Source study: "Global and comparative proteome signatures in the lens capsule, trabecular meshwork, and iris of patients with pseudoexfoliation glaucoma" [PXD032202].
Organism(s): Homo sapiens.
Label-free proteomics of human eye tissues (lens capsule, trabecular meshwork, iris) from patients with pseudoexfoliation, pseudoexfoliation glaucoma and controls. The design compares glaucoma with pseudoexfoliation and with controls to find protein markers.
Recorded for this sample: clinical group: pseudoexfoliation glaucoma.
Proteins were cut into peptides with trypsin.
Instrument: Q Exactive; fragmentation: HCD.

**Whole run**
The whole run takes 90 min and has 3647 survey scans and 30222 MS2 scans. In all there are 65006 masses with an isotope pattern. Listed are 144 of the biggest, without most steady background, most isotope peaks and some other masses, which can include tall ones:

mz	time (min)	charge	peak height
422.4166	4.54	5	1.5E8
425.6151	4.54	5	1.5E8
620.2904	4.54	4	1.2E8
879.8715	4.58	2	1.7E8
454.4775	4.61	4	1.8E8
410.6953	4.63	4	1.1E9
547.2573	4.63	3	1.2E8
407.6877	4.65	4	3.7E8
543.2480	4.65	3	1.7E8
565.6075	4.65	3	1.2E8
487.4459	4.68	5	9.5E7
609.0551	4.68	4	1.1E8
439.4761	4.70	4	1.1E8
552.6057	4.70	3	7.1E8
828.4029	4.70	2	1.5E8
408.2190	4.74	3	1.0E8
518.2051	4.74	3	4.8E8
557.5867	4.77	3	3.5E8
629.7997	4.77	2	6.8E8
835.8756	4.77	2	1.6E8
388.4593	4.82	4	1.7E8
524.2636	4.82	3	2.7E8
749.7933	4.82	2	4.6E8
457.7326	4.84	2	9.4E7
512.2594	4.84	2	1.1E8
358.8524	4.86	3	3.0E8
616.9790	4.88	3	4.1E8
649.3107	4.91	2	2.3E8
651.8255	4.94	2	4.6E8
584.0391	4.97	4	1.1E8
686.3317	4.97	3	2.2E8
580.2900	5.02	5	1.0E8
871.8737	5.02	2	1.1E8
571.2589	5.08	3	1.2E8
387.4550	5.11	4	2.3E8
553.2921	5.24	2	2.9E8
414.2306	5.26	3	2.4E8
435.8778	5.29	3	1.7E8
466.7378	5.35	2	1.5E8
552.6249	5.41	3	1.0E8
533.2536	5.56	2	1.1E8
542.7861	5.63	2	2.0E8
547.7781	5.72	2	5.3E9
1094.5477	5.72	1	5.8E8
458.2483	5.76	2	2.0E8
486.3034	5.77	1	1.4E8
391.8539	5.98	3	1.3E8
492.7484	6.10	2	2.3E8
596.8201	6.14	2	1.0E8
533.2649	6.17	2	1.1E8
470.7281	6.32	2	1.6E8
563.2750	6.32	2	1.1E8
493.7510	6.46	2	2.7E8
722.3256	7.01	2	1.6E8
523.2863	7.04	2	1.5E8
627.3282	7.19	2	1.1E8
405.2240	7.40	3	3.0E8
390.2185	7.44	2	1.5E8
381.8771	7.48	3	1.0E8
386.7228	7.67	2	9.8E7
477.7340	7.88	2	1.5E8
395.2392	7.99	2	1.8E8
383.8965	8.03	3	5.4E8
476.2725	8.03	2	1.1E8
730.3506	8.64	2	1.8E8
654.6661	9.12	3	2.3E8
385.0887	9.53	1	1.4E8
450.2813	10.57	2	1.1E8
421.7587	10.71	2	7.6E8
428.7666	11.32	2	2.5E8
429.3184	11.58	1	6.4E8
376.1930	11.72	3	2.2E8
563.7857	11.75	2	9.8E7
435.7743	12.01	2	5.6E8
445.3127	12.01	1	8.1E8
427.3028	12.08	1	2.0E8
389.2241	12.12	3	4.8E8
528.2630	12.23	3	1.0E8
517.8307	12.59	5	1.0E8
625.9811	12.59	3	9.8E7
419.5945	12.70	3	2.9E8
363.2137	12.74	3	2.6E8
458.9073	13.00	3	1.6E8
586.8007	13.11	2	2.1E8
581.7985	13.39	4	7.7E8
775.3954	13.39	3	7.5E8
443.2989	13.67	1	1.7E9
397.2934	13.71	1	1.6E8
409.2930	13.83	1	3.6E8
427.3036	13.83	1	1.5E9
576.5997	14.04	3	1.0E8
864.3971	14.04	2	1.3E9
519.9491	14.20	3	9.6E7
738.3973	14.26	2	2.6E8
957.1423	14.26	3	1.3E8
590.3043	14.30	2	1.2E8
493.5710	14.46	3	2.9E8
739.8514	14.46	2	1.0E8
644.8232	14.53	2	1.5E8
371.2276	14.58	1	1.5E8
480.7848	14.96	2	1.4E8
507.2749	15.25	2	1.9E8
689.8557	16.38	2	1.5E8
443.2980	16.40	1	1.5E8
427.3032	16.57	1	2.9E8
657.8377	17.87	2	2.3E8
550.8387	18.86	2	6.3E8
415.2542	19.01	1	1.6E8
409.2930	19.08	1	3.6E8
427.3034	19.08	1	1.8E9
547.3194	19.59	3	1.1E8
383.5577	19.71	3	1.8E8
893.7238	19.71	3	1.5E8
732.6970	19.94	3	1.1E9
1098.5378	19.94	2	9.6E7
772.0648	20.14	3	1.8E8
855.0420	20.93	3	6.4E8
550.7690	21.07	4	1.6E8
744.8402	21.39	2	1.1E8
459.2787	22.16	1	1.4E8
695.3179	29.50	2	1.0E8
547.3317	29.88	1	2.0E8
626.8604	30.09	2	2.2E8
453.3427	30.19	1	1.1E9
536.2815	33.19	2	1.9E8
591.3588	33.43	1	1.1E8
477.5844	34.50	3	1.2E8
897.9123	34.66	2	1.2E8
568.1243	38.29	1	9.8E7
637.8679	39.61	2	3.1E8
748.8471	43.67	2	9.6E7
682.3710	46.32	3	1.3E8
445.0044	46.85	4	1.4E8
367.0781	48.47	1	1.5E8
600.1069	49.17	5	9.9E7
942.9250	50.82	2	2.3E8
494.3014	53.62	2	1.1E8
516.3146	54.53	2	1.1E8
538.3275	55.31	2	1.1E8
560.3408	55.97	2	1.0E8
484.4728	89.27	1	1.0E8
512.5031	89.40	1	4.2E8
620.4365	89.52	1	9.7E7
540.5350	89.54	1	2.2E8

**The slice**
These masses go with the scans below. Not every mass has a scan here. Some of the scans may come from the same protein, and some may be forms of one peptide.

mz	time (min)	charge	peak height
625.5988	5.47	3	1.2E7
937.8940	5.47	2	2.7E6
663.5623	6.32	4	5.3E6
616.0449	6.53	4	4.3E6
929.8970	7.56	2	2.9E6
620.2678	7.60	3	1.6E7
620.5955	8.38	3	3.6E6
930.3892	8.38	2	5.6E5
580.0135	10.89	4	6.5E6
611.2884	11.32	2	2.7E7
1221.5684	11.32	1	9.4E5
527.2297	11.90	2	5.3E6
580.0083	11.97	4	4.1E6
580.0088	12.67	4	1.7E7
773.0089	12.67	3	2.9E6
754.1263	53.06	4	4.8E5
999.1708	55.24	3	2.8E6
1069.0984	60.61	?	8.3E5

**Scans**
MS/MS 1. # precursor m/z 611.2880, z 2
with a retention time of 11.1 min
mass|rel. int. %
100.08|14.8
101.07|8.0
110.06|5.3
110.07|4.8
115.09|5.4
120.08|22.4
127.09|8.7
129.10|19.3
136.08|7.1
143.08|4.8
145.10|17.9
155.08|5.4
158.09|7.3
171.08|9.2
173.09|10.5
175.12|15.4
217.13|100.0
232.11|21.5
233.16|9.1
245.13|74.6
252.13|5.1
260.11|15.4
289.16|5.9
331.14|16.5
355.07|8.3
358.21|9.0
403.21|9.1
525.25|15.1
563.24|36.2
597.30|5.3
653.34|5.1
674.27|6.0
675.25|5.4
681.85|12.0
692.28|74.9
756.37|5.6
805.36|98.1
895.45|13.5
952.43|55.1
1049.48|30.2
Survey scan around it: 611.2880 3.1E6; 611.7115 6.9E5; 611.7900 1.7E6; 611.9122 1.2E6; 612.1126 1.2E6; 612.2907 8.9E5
What each peak is: y1 +R 175.12, y3 +GG 289.16, y4 +N 403.21, y5 +C(+57.02) 563.24, y6 +E 692.28, y7 +I 805.36, y8 +F 952.43, y9 +P 1049.48, y9^2 525.25, b2 +AT 173.09, y1-NH3 158.09, y6-H2O 674.27, y6-NH3 675.25, b2-H2O 155.08, b3-H2O 252.13, a2 145.10, internal PF-CO 217.13, internal PF 245.13, internal PFI 358.21, immonium F 120.08
Peptide call: ATPFIEC(+57.02)NGGR, 99%
From: Collagen alpha-2(IV) chain (COL4A2, P08572)

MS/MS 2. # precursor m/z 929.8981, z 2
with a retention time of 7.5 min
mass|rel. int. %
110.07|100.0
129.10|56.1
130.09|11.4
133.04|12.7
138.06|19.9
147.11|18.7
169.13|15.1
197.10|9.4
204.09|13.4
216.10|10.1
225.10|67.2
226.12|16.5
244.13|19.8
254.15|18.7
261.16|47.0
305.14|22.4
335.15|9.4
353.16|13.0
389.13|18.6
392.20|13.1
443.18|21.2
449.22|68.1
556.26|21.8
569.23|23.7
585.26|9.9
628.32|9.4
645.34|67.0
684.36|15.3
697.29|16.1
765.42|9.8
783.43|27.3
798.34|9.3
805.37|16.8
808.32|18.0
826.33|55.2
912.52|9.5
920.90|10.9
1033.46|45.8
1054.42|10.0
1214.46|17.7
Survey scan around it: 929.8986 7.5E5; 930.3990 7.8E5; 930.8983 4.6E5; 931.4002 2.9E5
What each peak is: y1 +K 147.11, y2 +N 261.16, y3 +M 392.20, y4 +G 449.22, y6 +PV 645.34, y7 +C(+57.02) 805.37, y9 +PM 1033.46, b2 +HS 225.10, b3 +Q 353.16, b5 +TD 569.23, b6 +Q 697.29, b7 +E 826.33, b9 +PM 1054.42, b10 +C(+57.02) 1214.46, y1-H2O 129.10, y1-NH3 130.09, y2-NH3 244.13, y6-NH3 628.32, b3-H2O 335.15, b7-H2O 808.32, a2 197.10, a7 798.34, precursor-H2O^2 920.90, internal SQ 216.10, internal PVG 254.15, internal PMC(+57.02) 389.13, internal PMC(+57.02)PV 585.26, immonium H 110.07, immonium C(cam) 133.04
Peptide call: HSQTDQEPMC(+57.02)PVGMNK, 99%
From: Collagen alpha-2(IV) chain (COL4A2, P08572)

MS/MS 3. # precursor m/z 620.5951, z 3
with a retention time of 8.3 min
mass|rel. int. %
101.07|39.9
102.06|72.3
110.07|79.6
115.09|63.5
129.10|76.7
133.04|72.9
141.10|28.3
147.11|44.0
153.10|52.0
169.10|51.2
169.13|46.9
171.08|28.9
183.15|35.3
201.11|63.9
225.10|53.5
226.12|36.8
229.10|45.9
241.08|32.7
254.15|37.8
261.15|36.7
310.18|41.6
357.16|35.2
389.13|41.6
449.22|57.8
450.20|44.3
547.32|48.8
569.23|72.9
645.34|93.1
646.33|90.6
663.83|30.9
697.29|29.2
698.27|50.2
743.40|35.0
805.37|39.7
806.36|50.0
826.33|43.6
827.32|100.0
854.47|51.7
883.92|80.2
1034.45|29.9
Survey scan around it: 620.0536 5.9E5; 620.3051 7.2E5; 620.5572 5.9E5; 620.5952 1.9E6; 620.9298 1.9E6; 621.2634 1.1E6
Relative to scan 2, this peptide measures about 0.98 Da heavier. The peaks in common include that scan's b2, b5, b6, b7 and y1. Shifted by that mass: scan 2's y4 to 450.20, y6 to 646.33, y7 to 806.36, y9 to 1034.45.
What each peak is: y1 +K 147.11, y4 +GMN(+0.98) 450.20, y6 +PV 646.33, y7 +C(+57.02) 806.36, y9 +PM 1034.45, b2 +HS 225.10, b5 +QTD 569.23, b6 +Q 697.29, b7 +E 826.33, y1-H2O 129.10, internal PVG 254.15, internal C(+57.02)PV 357.16, internal PMC(+57.02) 389.13, immonium Q 101.07, immonium E 102.06, immonium H 110.07, immonium C(cam) 133.04
Peptide call: HSQTDQEPMC(+57.02)PVGMN(+0.98)K, 70%; else HSQTDQ(+0.98)EPMC(+57.02)PVGMNK, 10%; else none of these, 20%
Positional isomers that this scan does not fully resolve.
From: Collagen alpha-2(IV) chain (COL4A2, P08572), if the peptide is right

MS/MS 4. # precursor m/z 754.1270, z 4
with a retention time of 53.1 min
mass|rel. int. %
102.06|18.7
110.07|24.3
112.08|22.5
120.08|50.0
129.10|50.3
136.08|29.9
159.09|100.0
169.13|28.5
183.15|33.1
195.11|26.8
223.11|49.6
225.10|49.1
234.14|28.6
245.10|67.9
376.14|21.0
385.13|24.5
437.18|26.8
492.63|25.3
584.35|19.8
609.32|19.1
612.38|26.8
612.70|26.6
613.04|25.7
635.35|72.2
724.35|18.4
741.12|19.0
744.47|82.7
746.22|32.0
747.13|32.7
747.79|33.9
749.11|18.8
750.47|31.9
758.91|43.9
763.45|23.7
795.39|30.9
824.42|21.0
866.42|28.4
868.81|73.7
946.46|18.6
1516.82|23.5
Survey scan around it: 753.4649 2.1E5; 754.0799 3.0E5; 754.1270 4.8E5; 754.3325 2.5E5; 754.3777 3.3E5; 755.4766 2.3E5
What each peak is: y5 635.35, y6 +K 763.45, y13 1516.82, y13^2 758.91, y14^2 +M 824.42, y16^2 +PM(+15.99) 946.46, b3 +SYW 437.18, a2 223.11, internal PM(+15.99)M 376.14, immonium E 102.06, immonium Y 136.08, immonium W 159.09
Peptide call: SYWLSTTAPLPM(+15.99)MPVAEDEIKPYISR via the M+2 peak, 30%; else SYWLSTTAPLP(+15.99)MMPVAEDEIKPYISR via the M+2 peak, 20%; else none of these, 50%
Positional isomers that this scan does not fully resolve.
From: Collagen alpha-2(IV) chain (COL4A2, P08572), if the peptide is right

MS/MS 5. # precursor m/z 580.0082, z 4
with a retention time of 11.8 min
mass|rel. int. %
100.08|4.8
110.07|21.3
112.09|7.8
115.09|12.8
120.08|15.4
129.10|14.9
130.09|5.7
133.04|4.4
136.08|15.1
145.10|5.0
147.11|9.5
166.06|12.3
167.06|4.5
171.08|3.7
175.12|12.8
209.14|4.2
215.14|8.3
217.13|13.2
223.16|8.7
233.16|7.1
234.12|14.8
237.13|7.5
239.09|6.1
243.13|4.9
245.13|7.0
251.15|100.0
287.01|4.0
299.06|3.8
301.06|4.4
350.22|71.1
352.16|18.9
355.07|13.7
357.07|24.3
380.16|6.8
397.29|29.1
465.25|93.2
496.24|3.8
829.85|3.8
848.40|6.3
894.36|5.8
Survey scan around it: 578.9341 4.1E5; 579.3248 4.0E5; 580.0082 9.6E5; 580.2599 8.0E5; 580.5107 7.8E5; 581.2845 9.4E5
What each peak is: y1 +K 147.11, y4 +YAN(+0.98) 496.24, y15^2 894.36, b15^2 829.85, y1-H2O 129.10, y1-NH3 130.09, a2 145.10, immonium H 110.07, immonium R-NH3 112.09, immonium F 120.08, immonium C(cam) 133.04, immonium Y 136.08
Peptide call: ATPFIEC(+57.02)NGGRGTC(+57.02)HYYAN(+0.98)K, 45%; else ATPFIEC(+57.02)N(+0.98)GGRGTC(+57.02)HYYANK, 10%; else none of these, 45%
Positional isomers that this scan does not fully resolve.
From: Collagen alpha-2(IV) chain (COL4A2, P08572), if the peptide is right

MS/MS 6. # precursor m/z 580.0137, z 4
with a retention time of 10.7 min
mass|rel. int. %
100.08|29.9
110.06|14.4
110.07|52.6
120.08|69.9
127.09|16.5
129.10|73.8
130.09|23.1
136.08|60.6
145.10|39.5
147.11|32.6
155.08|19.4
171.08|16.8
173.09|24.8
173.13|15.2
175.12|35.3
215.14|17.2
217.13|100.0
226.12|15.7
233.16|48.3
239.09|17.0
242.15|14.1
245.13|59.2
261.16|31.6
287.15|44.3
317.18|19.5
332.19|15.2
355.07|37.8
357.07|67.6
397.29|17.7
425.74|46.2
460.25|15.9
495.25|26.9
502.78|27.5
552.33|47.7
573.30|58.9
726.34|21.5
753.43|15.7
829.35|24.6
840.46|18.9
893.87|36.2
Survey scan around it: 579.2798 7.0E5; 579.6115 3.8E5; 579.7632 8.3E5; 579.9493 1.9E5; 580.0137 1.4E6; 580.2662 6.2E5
What each peak is: y1 +K 147.11, y2 +N 261.16, y3 +A 332.19, y4 +Y 495.25, y14^2 829.35, y15^2 +E 893.87, b2 +AT 173.09, y1-H2O 129.10, y1-NH3 130.09, b2-H2O 155.08, a2 145.10, a3 242.15, immonium H 110.07, immonium F 120.08, immonium Y 136.08
Peptide call: ATPFIEC(+57.02)NGGRGTC(+57.02)HYYANK via the M+1 peak, 90%
From: Collagen alpha-2(IV) chain (COL4A2, P08572)

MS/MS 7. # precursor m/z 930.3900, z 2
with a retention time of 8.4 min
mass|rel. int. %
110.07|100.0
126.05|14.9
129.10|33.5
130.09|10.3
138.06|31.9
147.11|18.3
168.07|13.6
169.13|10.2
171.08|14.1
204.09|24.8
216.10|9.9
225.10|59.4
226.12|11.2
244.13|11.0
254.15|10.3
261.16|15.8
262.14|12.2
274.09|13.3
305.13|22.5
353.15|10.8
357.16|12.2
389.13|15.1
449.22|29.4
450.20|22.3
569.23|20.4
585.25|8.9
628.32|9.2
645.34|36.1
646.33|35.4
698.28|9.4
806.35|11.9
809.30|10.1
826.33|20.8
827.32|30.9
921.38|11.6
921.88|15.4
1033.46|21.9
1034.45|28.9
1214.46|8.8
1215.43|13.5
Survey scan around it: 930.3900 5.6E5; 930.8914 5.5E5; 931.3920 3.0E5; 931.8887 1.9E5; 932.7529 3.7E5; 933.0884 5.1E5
Against scan 2, this peptide measures about 0.98 Da heavier. Recurring here: scan 2's b2, b3, b5, b7, b10 and y1. Shifted by that mass: that scan's y2 to 262.14, y4 to 450.20, y6 to 646.33, y7 to 806.35, y9 to 1034.45.
What each peak is: y1 +K 147.11, y2 +N(+0.98) 262.14, y4 +GM 450.20, y6 +PV 646.33, y7 +C(+57.02) 806.35, y9 +PM 1034.45, b2 +HS 225.10, b3 +Q 353.15, b5 +TD 569.23, b7 +QE 826.33, b10 +PMC(+57.02) 1214.46, y1-H2O 129.10, y1-NH3 130.09, y2-H2O 244.13, b7-NH3 809.30, precursor-H2O^2 921.38, precursor-NH3^2 921.88, internal SQ 216.10, internal PVG 254.15, internal C(+57.02)PV 357.16, internal PMC(+57.02) 389.13, internal PMC(+57.02)PV 585.25, immonium H 110.07
Peptide call: HSQTDQEPMC(+57.02)PVGMN(+0.98)K, 80%; else HSQTDQ(+0.98)EPMC(+57.02)PVGMNK, 20%
Positional isomers that this scan does not fully resolve.
From: Collagen alpha-2(IV) chain (COL4A2, P08572)

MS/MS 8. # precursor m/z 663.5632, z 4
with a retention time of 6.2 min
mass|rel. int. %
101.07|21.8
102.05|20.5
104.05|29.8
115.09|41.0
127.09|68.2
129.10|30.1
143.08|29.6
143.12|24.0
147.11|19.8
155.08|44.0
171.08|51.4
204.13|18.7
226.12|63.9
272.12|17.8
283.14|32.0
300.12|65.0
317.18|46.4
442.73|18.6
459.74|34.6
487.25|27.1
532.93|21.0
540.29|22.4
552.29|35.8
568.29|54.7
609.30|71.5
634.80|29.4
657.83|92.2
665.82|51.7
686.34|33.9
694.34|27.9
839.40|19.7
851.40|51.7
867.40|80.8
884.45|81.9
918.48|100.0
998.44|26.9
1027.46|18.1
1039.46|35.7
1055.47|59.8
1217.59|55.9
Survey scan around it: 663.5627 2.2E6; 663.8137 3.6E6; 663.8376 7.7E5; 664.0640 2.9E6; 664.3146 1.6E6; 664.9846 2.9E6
What each peak is: y1 +K 147.11, y2 +G 204.13, y3 +P(+15.99) 317.18, y9 918.48, y9^2 459.74, y12 +P(+15.99)GE 1217.59, y12^2 609.30, y13^2 +P 657.83, y14^2 +G 686.34, y16^3 +PQ 532.93, b6 568.29, b9 +P(+15.99)GE 867.40, b10 +M 998.44, b11 +G 1055.47, y1-H2O 129.10, a6 540.29, a9 839.40, a11 1027.46, internal GP-CO 127.09, internal GP(+15.99)-CO 143.08, internal GP 155.08, internal GP(+15.99) 171.08, internal PQ 226.12, internal GPQ 283.14, internal P(+15.99)GE 300.12, immonium Q 101.07, immonium E 102.05, immonium M 104.05
Peptide call: RGP(+15.99)P(+15.99)GAP(+15.99)GEMGPQGPP(+15.99)GEP(+15.99)GFRGAP(+15.99)GK, 15%; else RGPP(+15.99)GAP(+15.99)GEM(+15.99)GPQGPP(+15.99)GEP(+15.99)GFRGAP(+15.99)GK, 15%; else none of these, 70%
Positional isomers that this scan does not fully resolve.
From: Collagen alpha-2(IV) chain (COL4A2, P08572), if the peptide is right

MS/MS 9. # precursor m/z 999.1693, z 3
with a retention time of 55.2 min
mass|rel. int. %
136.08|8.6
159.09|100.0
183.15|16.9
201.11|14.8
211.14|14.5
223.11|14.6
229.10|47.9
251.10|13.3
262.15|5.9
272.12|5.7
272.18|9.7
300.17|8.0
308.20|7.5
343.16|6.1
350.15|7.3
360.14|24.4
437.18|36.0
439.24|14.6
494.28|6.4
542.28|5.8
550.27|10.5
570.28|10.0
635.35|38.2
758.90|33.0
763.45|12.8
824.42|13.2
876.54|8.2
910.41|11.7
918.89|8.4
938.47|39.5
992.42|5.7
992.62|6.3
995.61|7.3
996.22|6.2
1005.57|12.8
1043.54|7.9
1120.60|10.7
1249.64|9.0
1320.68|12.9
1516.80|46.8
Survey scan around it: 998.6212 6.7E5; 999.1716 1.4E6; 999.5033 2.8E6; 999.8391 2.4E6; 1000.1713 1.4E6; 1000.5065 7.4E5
What each peak is: y2 +SR 262.15, y5 +PYI 635.35, y6 +K 763.45, y7 +I 876.54, y8 +E 1005.57, y9 +D 1120.60, y10 +E 1249.64, y11 +A 1320.68, y13 +PV 1516.80, y13^2 758.90, y14^2 +M 824.42, y16^2 +PM 938.47, y18^2 +PL 1043.54, b2 +SY 251.10, b3 +W 437.18, b4 +L 550.27, y8-H2O^2 494.28, a2 223.11, internal PL-CO 183.15, internal PM-CO 201.11, internal PL 211.14, internal PM 229.10, internal WL-CO 272.18, internal WL 300.17, internal PLP 308.20, internal YW 350.15, internal PMM 360.14, internal PLPM 439.24, internal PLPMM 570.28, immonium Y 136.08, immonium W 159.09
Peptide call: SYWLSTTAPLPMMPVAEDEIKPYISR, 99%
From: Collagen alpha-2(IV) chain (COL4A2, P08572)

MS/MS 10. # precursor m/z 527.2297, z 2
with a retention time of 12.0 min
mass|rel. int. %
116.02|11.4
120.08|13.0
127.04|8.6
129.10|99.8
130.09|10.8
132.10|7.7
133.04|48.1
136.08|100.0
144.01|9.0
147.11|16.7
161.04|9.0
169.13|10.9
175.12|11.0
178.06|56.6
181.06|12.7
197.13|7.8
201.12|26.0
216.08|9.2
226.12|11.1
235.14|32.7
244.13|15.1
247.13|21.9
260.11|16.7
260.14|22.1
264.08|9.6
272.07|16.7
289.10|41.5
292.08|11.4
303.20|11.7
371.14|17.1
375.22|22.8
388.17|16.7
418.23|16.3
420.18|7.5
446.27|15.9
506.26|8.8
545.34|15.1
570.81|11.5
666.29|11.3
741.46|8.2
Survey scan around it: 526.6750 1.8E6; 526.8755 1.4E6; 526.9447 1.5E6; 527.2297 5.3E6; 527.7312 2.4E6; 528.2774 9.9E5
What each peak is: y1 +L 132.10, y2 +N(+0.98) 247.13, y3 +K 375.22, y4 +M 506.26, y5 +C(+57.02) 666.29, b2 +C(+57.02)Q 289.10, b3 +V 388.17, b2-NH3 272.07, b3-NH3 371.14, a1 133.04, internal C(+57.02)MK 420.18
Peptide call: C(+57.02)QVC(+57.02)MKN(+0.98)L, 98%
From: Collagen alpha-2(IV) chain (COL4A2, P08572)

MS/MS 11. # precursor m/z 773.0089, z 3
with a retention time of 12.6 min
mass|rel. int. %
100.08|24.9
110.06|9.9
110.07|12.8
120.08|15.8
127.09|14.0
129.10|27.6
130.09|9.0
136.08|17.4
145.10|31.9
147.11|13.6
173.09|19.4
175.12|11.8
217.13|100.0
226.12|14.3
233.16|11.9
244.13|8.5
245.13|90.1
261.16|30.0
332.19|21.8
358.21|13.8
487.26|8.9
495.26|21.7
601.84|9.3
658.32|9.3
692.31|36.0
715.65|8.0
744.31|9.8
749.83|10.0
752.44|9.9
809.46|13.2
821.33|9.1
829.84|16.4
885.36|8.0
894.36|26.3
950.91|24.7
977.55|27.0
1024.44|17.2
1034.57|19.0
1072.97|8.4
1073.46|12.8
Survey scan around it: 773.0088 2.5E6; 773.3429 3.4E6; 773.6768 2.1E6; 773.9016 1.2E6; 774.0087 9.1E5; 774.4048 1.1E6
What each peak is: y1 +K 147.11, y2 +N 261.16, y3 +A 332.19, y4 +Y 495.26, y5 +Y 658.32, y12^2 692.31, y13^2 +N(+0.98) 749.83, y14^2 +C(+57.02) 829.84, y15^2 +E 894.36, y16^2 +I 950.91, y17^2 +F 1024.44, y18^2 +P 1072.97, y18^3 715.65, b2 +AT 173.09, y1-H2O 129.10, y1-NH3 130.09, y2-NH3 244.13, y14-NH3^2 821.33, y15-H2O^2 885.36, a2 145.10, internal PF-CO 217.13, internal PF 245.13, internal PFI 358.21, internal PFIE 487.26, immonium H 110.07, immonium F 120.08, immonium Y 136.08, y18^2 iso1 1073.46
Peptide call: ATPFIEC(+57.02)N(+0.98)GGRGTC(+57.02)HYYANK, 98%
From: Collagen alpha-2(IV) chain (COL4A2, P08572)

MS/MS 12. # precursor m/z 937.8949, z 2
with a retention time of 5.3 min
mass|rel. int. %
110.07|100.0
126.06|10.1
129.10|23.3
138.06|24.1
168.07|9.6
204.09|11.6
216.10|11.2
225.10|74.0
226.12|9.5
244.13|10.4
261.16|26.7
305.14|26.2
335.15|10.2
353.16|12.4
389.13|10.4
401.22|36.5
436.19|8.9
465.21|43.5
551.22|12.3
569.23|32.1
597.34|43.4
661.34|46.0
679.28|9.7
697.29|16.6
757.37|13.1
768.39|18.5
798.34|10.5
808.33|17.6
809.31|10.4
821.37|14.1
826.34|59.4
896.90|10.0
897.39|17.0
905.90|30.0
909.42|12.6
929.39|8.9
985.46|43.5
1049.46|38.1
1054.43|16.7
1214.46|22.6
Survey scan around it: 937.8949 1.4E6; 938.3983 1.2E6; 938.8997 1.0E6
Against scan 2, this peptide measures about 15.99 Da heavier. The peaks in common include scan 2's b2, b3, b5, b6, b7, b9, b10 and y2. Shifted by that mass: scan 2's y4 to 465.21, y6 to 661.34, y7 to 821.37, y9 to 1049.46.
What each peak is: y2 +NK 261.16, y4 +GM(+15.99) 465.21, y6 +PV 661.34, y7 +C(+57.02) 821.37, y9 +PM 1049.46, b2 +HS 225.10, b3 +Q 353.16, b5 +TD 569.23, b6 +Q 697.29, b7 +E 826.34, b9 +PM 1054.43, b10 +C(+57.02) 1214.46, y1-H2O 129.10, y2-NH3 244.13, y4-CH4SO 401.22, y6-CH4SO 597.34, y7-CH4SO 757.37, y9-CH4SO 985.46, b3-H2O 335.15, b4-H2O 436.19, b5-H2O 551.22, b6-H2O 679.28, b7-H2O 808.33, b7-NH3 809.31, a7 798.34, precursor-CH4SO^2 905.90, precursor-NH3^2 929.39, internal SQ 216.10, internal PMC(+57.02) 389.13, immonium H 110.07
Peptide call: HSQTDQEPMC(+57.02)PVGM(+15.99)NK, 99%
From: Collagen alpha-2(IV) chain (COL4A2, P08572)

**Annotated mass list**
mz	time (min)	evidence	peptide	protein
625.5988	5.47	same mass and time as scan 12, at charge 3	HSQTDQEPMC(+57.02)PVGM(+15.99)NK	COL4A2
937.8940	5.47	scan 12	HSQTDQEPMC(+57.02)PVGM(+15.99)NK	COL4A2
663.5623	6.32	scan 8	RGP(+15.99)P(+15.99)GAP(+15.99)GEMGPQGPP(+15.99)GEP(+15.99)GFRGAP(+15.99)GK (only a guess)	COL4A2, if the peptide is right
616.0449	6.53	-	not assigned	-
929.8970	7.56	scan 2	HSQTDQEPMC(+57.02)PVGMNK	COL4A2
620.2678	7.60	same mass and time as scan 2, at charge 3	HSQTDQEPMC(+57.02)PVGMNK	COL4A2
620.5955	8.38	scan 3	HSQTDQEPMC(+57.02)PVGMN(+0.98)K (uncertain)	COL4A2, if the peptide is right
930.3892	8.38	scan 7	HSQTDQEPMC(+57.02)PVGMN(+0.98)K (site uncertain)	COL4A2
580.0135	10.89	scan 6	ATPFIEC(+57.02)NGGRGTC(+57.02)HYYANK via the M+1 peak	COL4A2
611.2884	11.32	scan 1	ATPFIEC(+57.02)NGGR	COL4A2
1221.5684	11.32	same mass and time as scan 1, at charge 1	ATPFIEC(+57.02)NGGR	COL4A2
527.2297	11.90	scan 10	C(+57.02)QVC(+57.02)MKN(+0.98)L	COL4A2
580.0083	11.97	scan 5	ATPFIEC(+57.02)NGGRGTC(+57.02)HYYAN(+0.98)K (only a guess)	COL4A2, if the peptide is right
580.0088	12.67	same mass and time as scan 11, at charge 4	ATPFIEC(+57.02)N(+0.98)GGRGTC(+57.02)HYYANK	COL4A2
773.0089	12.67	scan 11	ATPFIEC(+57.02)N(+0.98)GGRGTC(+57.02)HYYANK	COL4A2
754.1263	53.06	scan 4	SYWLSTTAPLPM(+15.99)MPVAEDEIKPYISR via the M+2 peak (only a guess)	COL4A2, if the peptide is right
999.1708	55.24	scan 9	SYWLSTTAPLPMMPVAEDEIKPYISR	COL4A2
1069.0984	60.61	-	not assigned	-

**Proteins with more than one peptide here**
- Scans 1, 2, 6, 7, 9, 10, 11 and 12: 5 peptides of Collagen alpha-2(IV) chain (COL4A2, P08572). These scans cover residues 1495-1510, 1564-1589, 1652-1671 and 1705-1712 of its 1712 residues. Scans 3, 4, 5 and 8 may belong here too.